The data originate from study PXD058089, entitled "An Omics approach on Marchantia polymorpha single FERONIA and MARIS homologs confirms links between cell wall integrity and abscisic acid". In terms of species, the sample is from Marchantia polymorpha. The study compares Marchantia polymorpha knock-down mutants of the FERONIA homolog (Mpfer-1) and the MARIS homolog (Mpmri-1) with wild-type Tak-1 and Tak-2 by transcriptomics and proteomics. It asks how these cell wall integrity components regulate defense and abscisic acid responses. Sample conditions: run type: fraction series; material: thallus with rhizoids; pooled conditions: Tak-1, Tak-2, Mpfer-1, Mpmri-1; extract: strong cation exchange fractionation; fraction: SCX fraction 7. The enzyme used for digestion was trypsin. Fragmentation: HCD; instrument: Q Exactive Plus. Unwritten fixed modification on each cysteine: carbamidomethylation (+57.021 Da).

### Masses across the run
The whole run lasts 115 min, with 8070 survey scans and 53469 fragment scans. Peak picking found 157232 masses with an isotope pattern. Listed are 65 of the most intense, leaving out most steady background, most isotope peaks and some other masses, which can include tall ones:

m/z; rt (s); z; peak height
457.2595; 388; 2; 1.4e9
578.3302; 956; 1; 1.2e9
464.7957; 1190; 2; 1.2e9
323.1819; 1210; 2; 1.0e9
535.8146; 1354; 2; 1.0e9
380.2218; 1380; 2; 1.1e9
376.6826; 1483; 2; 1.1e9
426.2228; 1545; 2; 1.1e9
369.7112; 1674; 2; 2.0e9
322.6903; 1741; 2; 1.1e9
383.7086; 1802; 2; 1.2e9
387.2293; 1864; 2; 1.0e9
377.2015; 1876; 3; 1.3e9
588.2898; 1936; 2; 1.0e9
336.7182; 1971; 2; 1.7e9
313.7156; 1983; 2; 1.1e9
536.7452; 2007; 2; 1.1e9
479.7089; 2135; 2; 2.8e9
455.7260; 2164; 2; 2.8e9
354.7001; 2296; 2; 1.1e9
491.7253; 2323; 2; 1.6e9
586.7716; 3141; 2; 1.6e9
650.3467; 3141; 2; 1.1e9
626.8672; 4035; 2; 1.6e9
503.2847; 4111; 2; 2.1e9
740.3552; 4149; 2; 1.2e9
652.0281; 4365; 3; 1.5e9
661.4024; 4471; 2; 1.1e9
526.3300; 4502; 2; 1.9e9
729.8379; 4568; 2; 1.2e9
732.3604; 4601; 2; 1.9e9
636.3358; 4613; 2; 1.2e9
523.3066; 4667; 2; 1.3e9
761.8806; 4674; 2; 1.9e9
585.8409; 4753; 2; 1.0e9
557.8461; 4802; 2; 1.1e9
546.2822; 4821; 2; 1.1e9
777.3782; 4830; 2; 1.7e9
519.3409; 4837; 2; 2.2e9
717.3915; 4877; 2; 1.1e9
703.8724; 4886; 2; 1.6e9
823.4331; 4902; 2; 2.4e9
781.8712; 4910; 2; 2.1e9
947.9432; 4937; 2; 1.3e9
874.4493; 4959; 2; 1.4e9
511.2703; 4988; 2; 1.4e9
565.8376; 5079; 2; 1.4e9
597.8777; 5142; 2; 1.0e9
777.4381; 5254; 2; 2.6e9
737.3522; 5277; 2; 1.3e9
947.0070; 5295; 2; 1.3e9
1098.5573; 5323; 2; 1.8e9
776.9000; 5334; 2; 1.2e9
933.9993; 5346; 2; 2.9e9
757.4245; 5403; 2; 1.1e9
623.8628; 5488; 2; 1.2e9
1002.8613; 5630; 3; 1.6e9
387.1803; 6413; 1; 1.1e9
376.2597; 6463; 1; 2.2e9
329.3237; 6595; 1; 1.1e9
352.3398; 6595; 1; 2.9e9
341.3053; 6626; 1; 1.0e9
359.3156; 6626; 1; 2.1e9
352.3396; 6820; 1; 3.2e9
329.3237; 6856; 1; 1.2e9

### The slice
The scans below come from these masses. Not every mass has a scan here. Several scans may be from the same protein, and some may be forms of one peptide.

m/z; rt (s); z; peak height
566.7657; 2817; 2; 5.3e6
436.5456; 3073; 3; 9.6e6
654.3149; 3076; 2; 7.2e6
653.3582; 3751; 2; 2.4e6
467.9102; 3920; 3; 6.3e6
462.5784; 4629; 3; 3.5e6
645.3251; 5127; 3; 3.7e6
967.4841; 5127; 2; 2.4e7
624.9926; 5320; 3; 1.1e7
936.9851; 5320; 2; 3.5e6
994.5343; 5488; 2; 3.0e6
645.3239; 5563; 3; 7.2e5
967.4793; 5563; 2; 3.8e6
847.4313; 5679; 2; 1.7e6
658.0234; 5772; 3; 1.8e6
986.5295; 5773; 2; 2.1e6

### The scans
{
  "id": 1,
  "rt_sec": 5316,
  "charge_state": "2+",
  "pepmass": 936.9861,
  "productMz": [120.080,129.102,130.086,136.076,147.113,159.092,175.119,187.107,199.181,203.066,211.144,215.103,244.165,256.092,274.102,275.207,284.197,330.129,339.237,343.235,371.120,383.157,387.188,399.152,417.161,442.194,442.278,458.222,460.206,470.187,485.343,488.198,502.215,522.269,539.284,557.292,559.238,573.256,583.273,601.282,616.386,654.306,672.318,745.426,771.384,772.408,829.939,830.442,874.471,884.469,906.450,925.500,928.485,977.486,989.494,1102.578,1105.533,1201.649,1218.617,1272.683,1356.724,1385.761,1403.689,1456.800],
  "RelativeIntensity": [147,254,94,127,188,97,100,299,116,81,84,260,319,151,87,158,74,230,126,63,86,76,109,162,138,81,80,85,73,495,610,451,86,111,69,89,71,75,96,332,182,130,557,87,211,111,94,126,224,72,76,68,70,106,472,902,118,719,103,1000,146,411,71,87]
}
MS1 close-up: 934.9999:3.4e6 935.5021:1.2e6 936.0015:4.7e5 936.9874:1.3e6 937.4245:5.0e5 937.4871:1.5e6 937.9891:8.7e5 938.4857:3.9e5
Top hit: DVDSALAVLDEEMPIKK - 99%
Fragment matches: y1 (147.113); y2 (275.207); y4 (485.343); y5 (616.386); y6 (745.426); y7 (874.471); y8 (989.494); y9 (1102.578); y10 (1201.649); y11 (1272.683); y12 (1385.761); y13 (1456.800); y15²⁺ (829.939); b2 (215.103); b3 (330.129); b4 (417.161); b5 (488.198); b6 (601.282); b7 (672.318); b8 (771.384); b9 (884.469); y1-H2O (129.102); y1-NH3 (130.086); b4-H2O (399.152); b5-H2O (470.187); b6-H2O (583.273); b7-H2O (654.306); a2 (187.107); a5 (460.206); int DS (203.066); int PI (211.144); int DSA-H2O (256.092); int DSA (274.102); int LAV (284.197); int PIK (339.237); int DSAL (387.188); y15²⁺ iso1 (830.442)

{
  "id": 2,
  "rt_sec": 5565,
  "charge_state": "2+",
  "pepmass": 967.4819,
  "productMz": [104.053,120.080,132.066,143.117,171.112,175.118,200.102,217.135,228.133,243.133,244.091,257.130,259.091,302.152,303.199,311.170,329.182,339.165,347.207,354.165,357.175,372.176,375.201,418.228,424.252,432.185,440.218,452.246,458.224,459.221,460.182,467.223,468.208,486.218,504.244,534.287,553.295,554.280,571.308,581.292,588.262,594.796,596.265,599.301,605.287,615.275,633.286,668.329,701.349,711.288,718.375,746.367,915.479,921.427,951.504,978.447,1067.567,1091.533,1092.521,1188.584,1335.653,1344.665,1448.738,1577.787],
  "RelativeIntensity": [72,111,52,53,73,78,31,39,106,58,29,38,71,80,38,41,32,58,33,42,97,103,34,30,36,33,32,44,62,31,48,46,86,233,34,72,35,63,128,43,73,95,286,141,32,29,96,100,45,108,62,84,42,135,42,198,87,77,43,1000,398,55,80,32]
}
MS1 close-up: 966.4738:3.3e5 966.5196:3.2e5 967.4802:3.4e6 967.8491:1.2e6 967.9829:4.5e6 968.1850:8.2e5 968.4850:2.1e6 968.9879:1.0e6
Top hit: GGIEEIFPLGPLNEYER at M+1 - 85%
Fragment matches: y1 (175.118); y3 (467.223); y4 (596.265); b3 (228.133); b4 (357.175); b5 (486.218); b6 (599.301); b7 (746.367); b4-H2O (339.165); b5-H2O (468.208); b6-H2O (581.292); b14-H2O (1448.738); a4 (329.182); a5 (458.224); a6 (571.308); a7 (718.375); int IEE-H2O (354.165); int IEE (372.176); immonium F (120.080)

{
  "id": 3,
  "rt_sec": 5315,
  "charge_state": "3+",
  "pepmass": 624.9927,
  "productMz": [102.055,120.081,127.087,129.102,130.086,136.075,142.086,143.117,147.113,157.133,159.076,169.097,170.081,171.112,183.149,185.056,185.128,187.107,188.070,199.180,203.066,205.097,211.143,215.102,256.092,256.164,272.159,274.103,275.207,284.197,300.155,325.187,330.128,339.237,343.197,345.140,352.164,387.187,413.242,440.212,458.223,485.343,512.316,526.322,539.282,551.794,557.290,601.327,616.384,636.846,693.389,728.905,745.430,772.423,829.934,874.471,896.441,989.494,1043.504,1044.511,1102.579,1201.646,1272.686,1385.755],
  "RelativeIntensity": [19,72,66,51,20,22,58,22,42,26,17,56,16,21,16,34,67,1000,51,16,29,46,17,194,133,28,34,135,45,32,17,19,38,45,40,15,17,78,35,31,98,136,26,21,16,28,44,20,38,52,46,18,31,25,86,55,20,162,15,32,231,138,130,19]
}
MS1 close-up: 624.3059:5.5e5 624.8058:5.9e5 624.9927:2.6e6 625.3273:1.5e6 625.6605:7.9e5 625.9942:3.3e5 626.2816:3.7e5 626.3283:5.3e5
The same neutral mass as scan 1, at another charge and at about the same time. Shared peaks include scan 1's y5, y6, y7, y8, y9, y10, y11 and y15²⁺.
Top hit: DVDSALAVLDEEMPIKK - 99%
Fragment matches: y1 (147.113); y2 (275.207); y4 (485.343); y5 (616.384); y6 (745.430); y7 (874.471); y8 (989.494); y9 (1102.579); y9²⁺ (551.794); y10 (1201.646); y10²⁺ (601.327); y11 (1272.686); y11²⁺ (636.846); y12²⁺ (693.389); y13²⁺ (728.905); y14²⁺ (772.423); y15²⁺ (829.934); b2 (215.102); b3 (330.128); y1-H2O (129.102); y1-NH3 (130.086); a2 (187.107); int AV-CO (143.117); int AL-CO (157.133); int SA (159.076); int AV (171.112); int PI-CO (183.149); int DS-H2O (185.056); int AL (185.128); int DS (203.066); int PI (211.143); int DSA-H2O (256.092); int ALA (256.164); int SAL (272.159); int DSA (274.103); int LAV (284.197); int PIK (339.237); int SALA (343.197); int DSAL (387.187); immonium E (102.055)

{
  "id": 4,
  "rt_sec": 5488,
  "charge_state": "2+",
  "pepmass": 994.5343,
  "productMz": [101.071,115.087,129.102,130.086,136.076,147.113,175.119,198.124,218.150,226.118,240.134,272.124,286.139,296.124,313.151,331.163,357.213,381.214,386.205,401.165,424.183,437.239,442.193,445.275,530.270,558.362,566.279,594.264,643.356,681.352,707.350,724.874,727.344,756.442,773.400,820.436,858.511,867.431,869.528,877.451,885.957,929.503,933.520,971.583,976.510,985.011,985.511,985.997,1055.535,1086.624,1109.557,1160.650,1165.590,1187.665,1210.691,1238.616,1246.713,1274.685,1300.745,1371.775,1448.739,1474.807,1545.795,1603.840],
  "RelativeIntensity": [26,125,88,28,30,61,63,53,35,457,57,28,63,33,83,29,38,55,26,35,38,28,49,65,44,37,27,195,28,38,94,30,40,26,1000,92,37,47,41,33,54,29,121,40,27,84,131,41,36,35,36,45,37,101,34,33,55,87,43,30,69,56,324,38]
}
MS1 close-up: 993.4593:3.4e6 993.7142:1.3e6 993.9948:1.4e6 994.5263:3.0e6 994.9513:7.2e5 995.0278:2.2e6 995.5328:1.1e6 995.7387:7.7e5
Top hit: IDGVESLNNILLIGM(ox)TNR - 90%
Fragment matches: y1 (175.119); y5 (594.264); y6 (707.350); y7 (820.436); y8 (933.520); y10 (1160.650); y11 (1274.685); y13 (1474.807); y14 (1603.840); b3 (286.139); b10 (1055.535); y5-CH4SO (530.270); y6-CH4SO (643.356); y11-CH4SO (1210.691); precursor-H2O²⁺ (985.511); int DGV (272.124); int DGVE (401.165)
Apparently also in the isolation window: ESPQPPLEELWSNVYAK, 2+, precursor 994.00. Ions: y1 (147.113); y2 (218.150); y3 (381.214); b4 (442.193); y6 (681.352); y7 (867.431); y9 (1109.557); y12 (1448.739); y13 (1545.795)

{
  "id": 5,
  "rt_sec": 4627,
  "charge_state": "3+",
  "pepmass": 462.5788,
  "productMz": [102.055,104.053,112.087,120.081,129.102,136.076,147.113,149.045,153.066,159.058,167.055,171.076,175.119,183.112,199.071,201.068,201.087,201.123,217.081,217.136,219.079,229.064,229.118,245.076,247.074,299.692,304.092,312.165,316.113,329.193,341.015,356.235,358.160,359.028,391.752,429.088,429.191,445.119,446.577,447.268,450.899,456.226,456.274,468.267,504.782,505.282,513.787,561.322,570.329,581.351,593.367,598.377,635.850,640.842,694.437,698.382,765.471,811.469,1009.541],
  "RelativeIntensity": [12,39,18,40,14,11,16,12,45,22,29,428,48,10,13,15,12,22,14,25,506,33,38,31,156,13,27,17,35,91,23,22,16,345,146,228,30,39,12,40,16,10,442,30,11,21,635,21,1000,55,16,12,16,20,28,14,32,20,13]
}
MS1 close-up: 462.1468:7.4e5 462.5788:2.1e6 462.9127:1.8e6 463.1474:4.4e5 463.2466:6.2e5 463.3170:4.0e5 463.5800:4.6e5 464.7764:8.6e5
Top hit: DMLDEALLRPGR - 99%
Fragment matches: y1 (175.119); y3 (329.193); y5 (598.377); y5²⁺ (299.692); y6²⁺ (356.235); y7²⁺ (391.752); y8²⁺ (456.274); y9²⁺ (513.787); y10²⁺ (570.329); y11²⁺ (635.850); b2 (247.074); y3-NH3 (312.165); y4-NH3 (468.267); y5-NH3 (581.351); y6-NH3 (694.437); y7-NH3 (765.471); y8-H2O²⁺ (447.268); y9-NH3 (1009.541); y9-H2O²⁺ (504.782); y10-H2O²⁺ (561.322); b2-H2O (229.064); a2 (219.079); int EA (201.087); int LD-CO (201.123); int DE-CO (217.081); int LD (229.118); int DE (245.076); int DEA (316.113); int LDE (358.160); immonium E (102.055); immonium M (104.053); immonium R-NH3 (112.087)

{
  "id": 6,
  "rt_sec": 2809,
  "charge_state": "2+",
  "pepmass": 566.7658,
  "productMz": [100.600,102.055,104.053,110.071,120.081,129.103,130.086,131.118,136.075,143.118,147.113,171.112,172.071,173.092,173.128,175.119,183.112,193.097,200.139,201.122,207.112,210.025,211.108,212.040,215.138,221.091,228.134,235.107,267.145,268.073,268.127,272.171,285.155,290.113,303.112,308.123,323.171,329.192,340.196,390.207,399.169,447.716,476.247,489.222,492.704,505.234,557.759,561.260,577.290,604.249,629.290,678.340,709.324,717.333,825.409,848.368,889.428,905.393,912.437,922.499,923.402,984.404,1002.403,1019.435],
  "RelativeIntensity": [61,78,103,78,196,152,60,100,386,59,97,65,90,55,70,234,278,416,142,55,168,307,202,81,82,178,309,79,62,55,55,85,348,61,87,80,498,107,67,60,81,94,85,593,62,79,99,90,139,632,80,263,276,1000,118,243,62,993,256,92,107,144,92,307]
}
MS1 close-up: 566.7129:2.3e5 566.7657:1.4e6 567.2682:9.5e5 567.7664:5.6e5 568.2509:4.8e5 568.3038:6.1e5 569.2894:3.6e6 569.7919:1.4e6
Top hit: LNGMLDCGPR - 99%
Fragment matches: y1 (175.119); y2 (272.171); y3 (329.192); y4 (489.222); y5 (604.249); y6 (717.333); y7 (848.368); y8 (905.393); y9 (1019.435); b2 (228.134); b3 (285.155); y9-NH3 (1002.403); b2-NH3 (211.108); b3-H2O (267.145); b3-NH3 (268.127); b4-NH3 (399.169); a2 (200.139); precursor-H2O²⁺ (557.759); int NG (172.071); int NGM (303.112); immonium M (104.053)

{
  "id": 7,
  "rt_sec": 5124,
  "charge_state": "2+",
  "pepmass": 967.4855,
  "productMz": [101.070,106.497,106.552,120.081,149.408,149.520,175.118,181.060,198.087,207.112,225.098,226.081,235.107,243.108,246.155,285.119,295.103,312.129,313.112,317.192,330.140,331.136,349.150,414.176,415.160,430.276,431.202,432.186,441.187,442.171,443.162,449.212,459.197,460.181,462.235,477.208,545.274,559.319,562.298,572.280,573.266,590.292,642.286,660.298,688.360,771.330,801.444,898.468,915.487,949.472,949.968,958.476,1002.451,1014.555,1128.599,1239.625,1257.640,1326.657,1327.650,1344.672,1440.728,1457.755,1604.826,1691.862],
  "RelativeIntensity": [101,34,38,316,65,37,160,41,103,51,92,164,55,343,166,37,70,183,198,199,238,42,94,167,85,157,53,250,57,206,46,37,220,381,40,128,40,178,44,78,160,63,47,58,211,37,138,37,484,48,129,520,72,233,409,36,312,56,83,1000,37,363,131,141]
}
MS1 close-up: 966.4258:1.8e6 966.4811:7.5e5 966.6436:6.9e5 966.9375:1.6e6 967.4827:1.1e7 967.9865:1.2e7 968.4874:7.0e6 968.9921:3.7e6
Top hit: QNSFLSENVNLEELAAR - 99%
Fragment matches: y1 (175.118); y2 (246.155); y3 (317.192); y4 (430.276); y5 (559.319); y6 (688.360); y7 (801.444); y8 (915.487); y9 (1014.555); y10 (1128.599); y11 (1257.640); y12 (1344.672); y13 (1457.755); y14 (1604.826); y15 (1691.862); b2 (243.108); b3 (330.140); b4 (477.208); b5 (590.292); y8-NH3 (898.468); y11-H2O (1239.625); y12-H2O (1326.657); y12-NH3 (1327.650); y13-NH3 (1440.728); b2-H2O (225.098); b2-NH3 (226.081); b3-H2O (312.129); b3-NH3 (313.112); b4-H2O (459.197); b4-NH3 (460.181); b5-H2O (572.280); b5-NH3 (573.266); b6-NH3 (660.298); b9-NH3 (1002.451); a1 (101.070); a4 (449.212); a5 (562.298); precursor-H2O²⁺ (958.476); int SF-CO (207.112); int SF (235.107); int NSF (349.150); int NSFL (462.235); immonium F (120.081)

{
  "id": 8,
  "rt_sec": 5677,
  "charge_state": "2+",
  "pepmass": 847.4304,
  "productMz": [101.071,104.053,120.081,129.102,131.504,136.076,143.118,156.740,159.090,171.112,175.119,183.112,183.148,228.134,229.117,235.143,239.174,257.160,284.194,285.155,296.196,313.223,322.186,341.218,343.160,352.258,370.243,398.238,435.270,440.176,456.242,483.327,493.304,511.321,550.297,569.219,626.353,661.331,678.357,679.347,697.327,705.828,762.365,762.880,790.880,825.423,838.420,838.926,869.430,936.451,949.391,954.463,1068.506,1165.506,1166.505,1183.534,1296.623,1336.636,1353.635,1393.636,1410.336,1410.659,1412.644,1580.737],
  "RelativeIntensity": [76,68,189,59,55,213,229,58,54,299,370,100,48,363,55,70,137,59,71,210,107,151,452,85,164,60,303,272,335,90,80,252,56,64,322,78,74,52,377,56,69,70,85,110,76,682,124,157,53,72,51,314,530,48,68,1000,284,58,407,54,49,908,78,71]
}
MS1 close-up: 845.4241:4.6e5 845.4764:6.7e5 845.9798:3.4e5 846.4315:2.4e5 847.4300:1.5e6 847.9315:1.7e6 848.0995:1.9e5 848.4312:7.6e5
Top hit: LGIGGLDNEFQDIFR - 99%
Fragment matches: y1 (175.119); y2 (322.186); y3 (435.270); y4 (550.297); y5 (678.357); y6 (825.423); y7 (954.463); y8 (1068.506); y9 (1183.534); y10 (1296.623); y11 (1353.635); y12 (1410.659); y12²⁺ (705.828); y13²⁺ (762.365); y14²⁺ (790.880); b2 (171.112); b3 (284.194); b4 (341.218); b5 (398.238); b6 (511.321); b7 (626.353); b9 (869.430); y5-NH3 (661.331); y7-H2O (936.451); y9-NH3 (1166.505); y12-NH3 (1393.636); y12-NH3²⁺ (697.327); b6-H2O (493.304); a2 (143.118); a4 (313.223); a5 (370.243); a6 (483.327); precursor-H2O²⁺ (838.420); int GIG (228.134); int LD (229.117); int GIGG (285.155); int LDN (343.160); immonium Q (101.071); immonium F (120.081); precursor-H2O²⁺ iso1 (838.926)

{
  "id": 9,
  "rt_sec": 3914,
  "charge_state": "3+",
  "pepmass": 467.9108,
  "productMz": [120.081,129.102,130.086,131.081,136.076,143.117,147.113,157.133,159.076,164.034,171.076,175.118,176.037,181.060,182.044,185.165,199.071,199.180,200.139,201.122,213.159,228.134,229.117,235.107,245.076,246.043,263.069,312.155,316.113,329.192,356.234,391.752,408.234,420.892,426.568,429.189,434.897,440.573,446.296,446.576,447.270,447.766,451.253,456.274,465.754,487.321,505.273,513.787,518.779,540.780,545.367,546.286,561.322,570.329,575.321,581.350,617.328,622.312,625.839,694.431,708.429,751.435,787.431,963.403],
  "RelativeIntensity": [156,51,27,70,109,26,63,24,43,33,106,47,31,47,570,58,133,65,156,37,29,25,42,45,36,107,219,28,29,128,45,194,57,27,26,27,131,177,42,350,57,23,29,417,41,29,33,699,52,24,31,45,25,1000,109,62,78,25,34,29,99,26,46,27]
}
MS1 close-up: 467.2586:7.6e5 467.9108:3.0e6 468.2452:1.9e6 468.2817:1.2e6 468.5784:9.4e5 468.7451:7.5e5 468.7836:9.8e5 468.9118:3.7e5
Relative to scan 5, this peptide measures about 16.00 Da heavier. The peaks in common include scan 5's y1, y3, y6²⁺, y7²⁺, y8²⁺, y9²⁺ and y10²⁺. Shifted by that mass: that scan's b2 to 263.069.
Top hit: DM(ox)LDEALLRPGR - 99%
Fragment matches: y1 (175.118); y3 (329.192); y6²⁺ (356.234); y7²⁺ (391.752); y8²⁺ (456.274); y9²⁺ (513.787); y10²⁺ (570.329); b2 (263.069); y5-NH3 (581.350); y6-NH3 (694.431); y8-H2O²⁺ (447.270); y9-NH3²⁺ (505.273); y10-H2O²⁺ (561.322); b2-CH4SO (199.071); b3-CH4SO (312.155); precursor-CH4SO³⁺ (446.576); int LD-CO (201.122); int LD (229.117); int DE (245.076); int DEA (316.113)

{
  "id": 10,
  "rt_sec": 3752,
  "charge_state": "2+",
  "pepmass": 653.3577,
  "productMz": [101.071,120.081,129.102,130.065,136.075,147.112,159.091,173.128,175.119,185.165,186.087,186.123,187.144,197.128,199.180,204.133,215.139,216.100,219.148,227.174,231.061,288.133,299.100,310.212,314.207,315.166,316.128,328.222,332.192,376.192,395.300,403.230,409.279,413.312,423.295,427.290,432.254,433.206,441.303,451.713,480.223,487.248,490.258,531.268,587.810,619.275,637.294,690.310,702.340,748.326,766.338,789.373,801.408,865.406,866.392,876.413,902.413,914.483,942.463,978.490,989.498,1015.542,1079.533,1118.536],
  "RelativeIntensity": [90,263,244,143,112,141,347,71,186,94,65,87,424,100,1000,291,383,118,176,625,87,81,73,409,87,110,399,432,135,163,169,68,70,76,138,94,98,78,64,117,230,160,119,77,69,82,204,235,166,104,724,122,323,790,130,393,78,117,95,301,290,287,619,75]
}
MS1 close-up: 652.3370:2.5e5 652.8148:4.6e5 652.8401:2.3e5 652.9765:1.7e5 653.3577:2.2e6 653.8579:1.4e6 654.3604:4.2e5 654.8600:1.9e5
Top hit: LLTLVEM(ox)SAQGK - 99%
Fragment matches: y1 (147.112); y2 (204.133); y3 (332.192); y4 (403.230); y5 (490.258); y6 (637.294); y7 (766.338); y8 (865.406); y8²⁺ (433.206); y9 (978.490); y10 (1079.533); b2 (227.174); b3 (328.222); b4 (441.303); y1-H2O (129.102); y2-H2O (186.123); y3-NH3 (315.166); y7-CH4SO (702.340); y7-H2O (748.326); y8-CH4SO (801.408); y10-CH4SO (1015.542); y10-H2O²⁺ (531.268); y11-H2O²⁺ (587.810); b3-H2O (310.212); b4-H2O (423.295); a2 (199.180); a4 (413.312); int QG (186.087); int LT-CO (187.144); int LT-H2O (197.128); int LT (215.139); int TLV (314.207); int LTLV (427.290); immonium Q (101.071)
Apparently also in the isolation window: WEISVAQDGSGR, 2+, precursor 652.82. Ions: y1 (175.119); b2 (316.128); y4 (376.192); y6 (619.275); y7 (690.310); y9 (876.413); y10 (989.498); y11 (1118.536)

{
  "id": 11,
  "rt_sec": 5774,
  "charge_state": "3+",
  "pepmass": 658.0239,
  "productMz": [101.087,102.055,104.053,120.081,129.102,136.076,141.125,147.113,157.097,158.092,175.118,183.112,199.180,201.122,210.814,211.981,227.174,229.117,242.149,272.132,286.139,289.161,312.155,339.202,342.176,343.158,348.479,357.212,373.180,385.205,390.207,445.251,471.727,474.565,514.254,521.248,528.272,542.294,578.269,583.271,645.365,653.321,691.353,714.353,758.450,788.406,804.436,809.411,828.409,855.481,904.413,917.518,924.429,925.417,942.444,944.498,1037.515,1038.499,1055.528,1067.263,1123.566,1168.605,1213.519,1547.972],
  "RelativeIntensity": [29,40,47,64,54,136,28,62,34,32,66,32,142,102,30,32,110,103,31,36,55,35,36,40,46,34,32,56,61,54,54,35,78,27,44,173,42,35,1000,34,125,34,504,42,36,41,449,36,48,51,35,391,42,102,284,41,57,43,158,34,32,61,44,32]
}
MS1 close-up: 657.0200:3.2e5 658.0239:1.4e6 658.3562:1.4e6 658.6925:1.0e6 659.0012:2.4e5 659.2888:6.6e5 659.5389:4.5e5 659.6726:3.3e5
Relative to scan 4, the neutral mass is about 16.00 Da lighter. The peaks in common include that scan's b3, b10 and y1. Shifted by that mass: scan 4's y5 to 578.269, y6 to 691.353, y7 to 804.436, y8 to 917.518.
Top hit: IDGVESLNNILLIGMTNR - 99%
Fragment matches: y1 (175.118); y2 (289.161); y3 (390.207); y4 (521.248); y5 (578.269); y6 (691.353); y7 (804.436); y8 (917.518); b2 (229.117); b3 (286.139); b4 (385.205); b5 (514.254); b8 (828.409); b9 (942.444); b10 (1055.528); b11 (1168.605); y1-NH3 (158.092); y2-NH3 (272.132); y3-NH3 (373.180); b6-H2O (583.271); b9-H2O (924.429); b9-NH3 (925.417); b10-H2O (1037.515); b10-NH3 (1038.499); a2 (201.122); a4 (357.212); int GV-CO (129.102); int GV (157.097); int IL-CO (199.180); int IL (227.174); int LNN (342.176); immonium E (102.055); immonium M (104.053)

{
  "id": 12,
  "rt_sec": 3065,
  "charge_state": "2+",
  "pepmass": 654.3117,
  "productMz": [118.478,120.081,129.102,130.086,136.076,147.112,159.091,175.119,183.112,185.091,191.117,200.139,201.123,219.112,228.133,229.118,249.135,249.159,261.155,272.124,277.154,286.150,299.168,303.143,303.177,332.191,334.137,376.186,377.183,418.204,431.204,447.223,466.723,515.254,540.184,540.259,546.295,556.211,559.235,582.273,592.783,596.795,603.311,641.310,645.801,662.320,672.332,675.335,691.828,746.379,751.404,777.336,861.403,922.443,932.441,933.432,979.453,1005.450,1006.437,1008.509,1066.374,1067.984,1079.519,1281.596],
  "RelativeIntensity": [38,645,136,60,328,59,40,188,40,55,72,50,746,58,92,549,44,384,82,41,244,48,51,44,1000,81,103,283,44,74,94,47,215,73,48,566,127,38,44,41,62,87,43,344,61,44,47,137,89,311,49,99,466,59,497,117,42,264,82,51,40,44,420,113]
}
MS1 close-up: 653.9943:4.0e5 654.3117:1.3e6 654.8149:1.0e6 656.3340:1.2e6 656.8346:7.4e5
Top hit: DLFADAEKDQR - 90%
Fragment matches: y1 (175.119); y2 (303.177); y3 (418.204); y4 (546.295); y5 (675.335); y6 (746.379); y7 (861.403); y7²⁺ (431.204); y8 (932.441); y8²⁺ (466.723); y9 (1079.519); y9²⁺ (540.259); y10²⁺ (596.795); b2 (229.118); b3 (376.186); b4 (447.223); b9 (1005.450); y2-NH3 (286.150); a2 (201.123); precursor-NH3²⁺ (645.801); int FA-CO (191.117); int FA (219.112); int FAD (334.137); immonium F (120.081)

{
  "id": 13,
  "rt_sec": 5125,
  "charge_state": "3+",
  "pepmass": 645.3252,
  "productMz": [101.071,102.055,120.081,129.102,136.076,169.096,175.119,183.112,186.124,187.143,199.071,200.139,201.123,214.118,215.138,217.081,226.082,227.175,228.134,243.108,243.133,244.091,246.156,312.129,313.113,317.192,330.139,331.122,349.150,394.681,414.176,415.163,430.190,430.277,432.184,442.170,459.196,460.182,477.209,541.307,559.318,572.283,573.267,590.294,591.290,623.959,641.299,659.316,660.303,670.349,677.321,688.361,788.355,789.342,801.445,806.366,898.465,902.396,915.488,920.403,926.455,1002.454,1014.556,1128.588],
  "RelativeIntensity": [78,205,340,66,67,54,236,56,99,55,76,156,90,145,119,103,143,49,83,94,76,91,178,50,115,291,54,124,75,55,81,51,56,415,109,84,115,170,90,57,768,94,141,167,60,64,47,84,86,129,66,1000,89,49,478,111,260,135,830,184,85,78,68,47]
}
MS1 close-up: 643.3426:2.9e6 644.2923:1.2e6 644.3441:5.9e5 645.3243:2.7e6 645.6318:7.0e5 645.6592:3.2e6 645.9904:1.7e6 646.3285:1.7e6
Same neutral mass as scan 7, in a different charge state and at about the same time. Recurring here: scan 7's y3, y4, y5, y6, y7, y8, y9 and y10.
Top hit: QNSFLSENVNLEELAAR - 99%
Fragment matches: y1 (175.119); y2 (246.156); y3 (317.192); y4 (430.277); y5 (559.318); y6 (688.361); y7 (801.445); y8 (915.488); y9 (1014.556); y10 (1128.588); b2 (243.108); b3 (330.139); b4 (477.209); b5 (590.294); b6 (677.321); b7 (806.366); b8 (920.403); y5-H2O (541.307); y6-H2O (670.349); y8-NH3 (898.465); b2-NH3 (226.082); b3-H2O (312.129); b3-NH3 (313.113); b4-H2O (459.196); b4-NH3 (460.182); b5-H2O (572.283); b5-NH3 (573.267); b6-H2O (659.316); b6-NH3 (660.303); b7-H2O (788.355); b7-NH3 (789.342); b8-H2O (902.396); b9-NH3 (1002.454); a1 (101.071); int LS-H2O (183.112); int NV-CO (186.124); int SE-H2O (199.071); int NL-CO (200.139); int LS (201.123); int NV (214.118); int LE-CO (215.138); int SE (217.081); int NL (228.134); int LE (243.133); int EN (244.091); int SEN (331.122); int NSF (349.150); int SENV (430.190); immonium E (102.055); immonium F (120.081)

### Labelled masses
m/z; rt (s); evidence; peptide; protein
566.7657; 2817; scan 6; LNGMLDCGPR; Vesicle-fusing ATPase (A0AAF6BM07)
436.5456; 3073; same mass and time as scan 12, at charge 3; DLFADAEKDQR; Vesicle-fusing ATPase (A0AAF6BM07)
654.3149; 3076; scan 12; DLFADAEKDQR; Vesicle-fusing ATPase (A0AAF6BM07)
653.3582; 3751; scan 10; LLTLVEM(ox)SAQGK; Vesicle-fusing ATPase (A0AAF6BM07)
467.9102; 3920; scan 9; DM(ox)LDEALLRPGR; Vesicle-fusing ATPase (A0AAF6BM07)
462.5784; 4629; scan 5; DMLDEALLRPGR; Vesicle-fusing ATPase (A0AAF6BM07)
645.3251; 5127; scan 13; QNSFLSENVNLEELAAR; Vesicle-fusing ATPase (A0AAF6BM07)
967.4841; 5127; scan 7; QNSFLSENVNLEELAAR; Vesicle-fusing ATPase (A0AAF6BM07)
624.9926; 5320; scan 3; DVDSALAVLDEEMPIKK; Vesicle-fusing ATPase (A0AAF6BM07)
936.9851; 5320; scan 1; DVDSALAVLDEEMPIKK; Vesicle-fusing ATPase (A0AAF6BM07)
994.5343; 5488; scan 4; IDGVESLNNILLIGM(ox)TNR; Vesicle-fusing ATPase (A0AAF6BM07)
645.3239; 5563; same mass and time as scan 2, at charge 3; GGIEEIFPLGPLNEYER at M+1; Malate dehydrogenase (A0A176WH29)
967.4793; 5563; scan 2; GGIEEIFPLGPLNEYER at M+1; Malate dehydrogenase (A0A176WH29)
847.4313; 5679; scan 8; LGIGGLDNEFQDIFR; Vesicle-fusing ATPase (A0AAF6BM07)
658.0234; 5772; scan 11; IDGVESLNNILLIGMTNR; Vesicle-fusing ATPase (A0AAF6BM07)
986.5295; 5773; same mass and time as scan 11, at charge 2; IDGVESLNNILLIGMTNR; Vesicle-fusing ATPase (A0AAF6BM07)

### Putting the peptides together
- Scans 1, 3, 4, 5, 6, 7, 8, 9, 10, 11, 12 and 13: 8 peptides of Vesicle-fusing ATPase (Mp_6g00330, A0AAF6BM07). These scans cover residues 245-259, 331-341, 385-402, 404-415, 443-459, 528-537 and 713-741 of its 770 residues.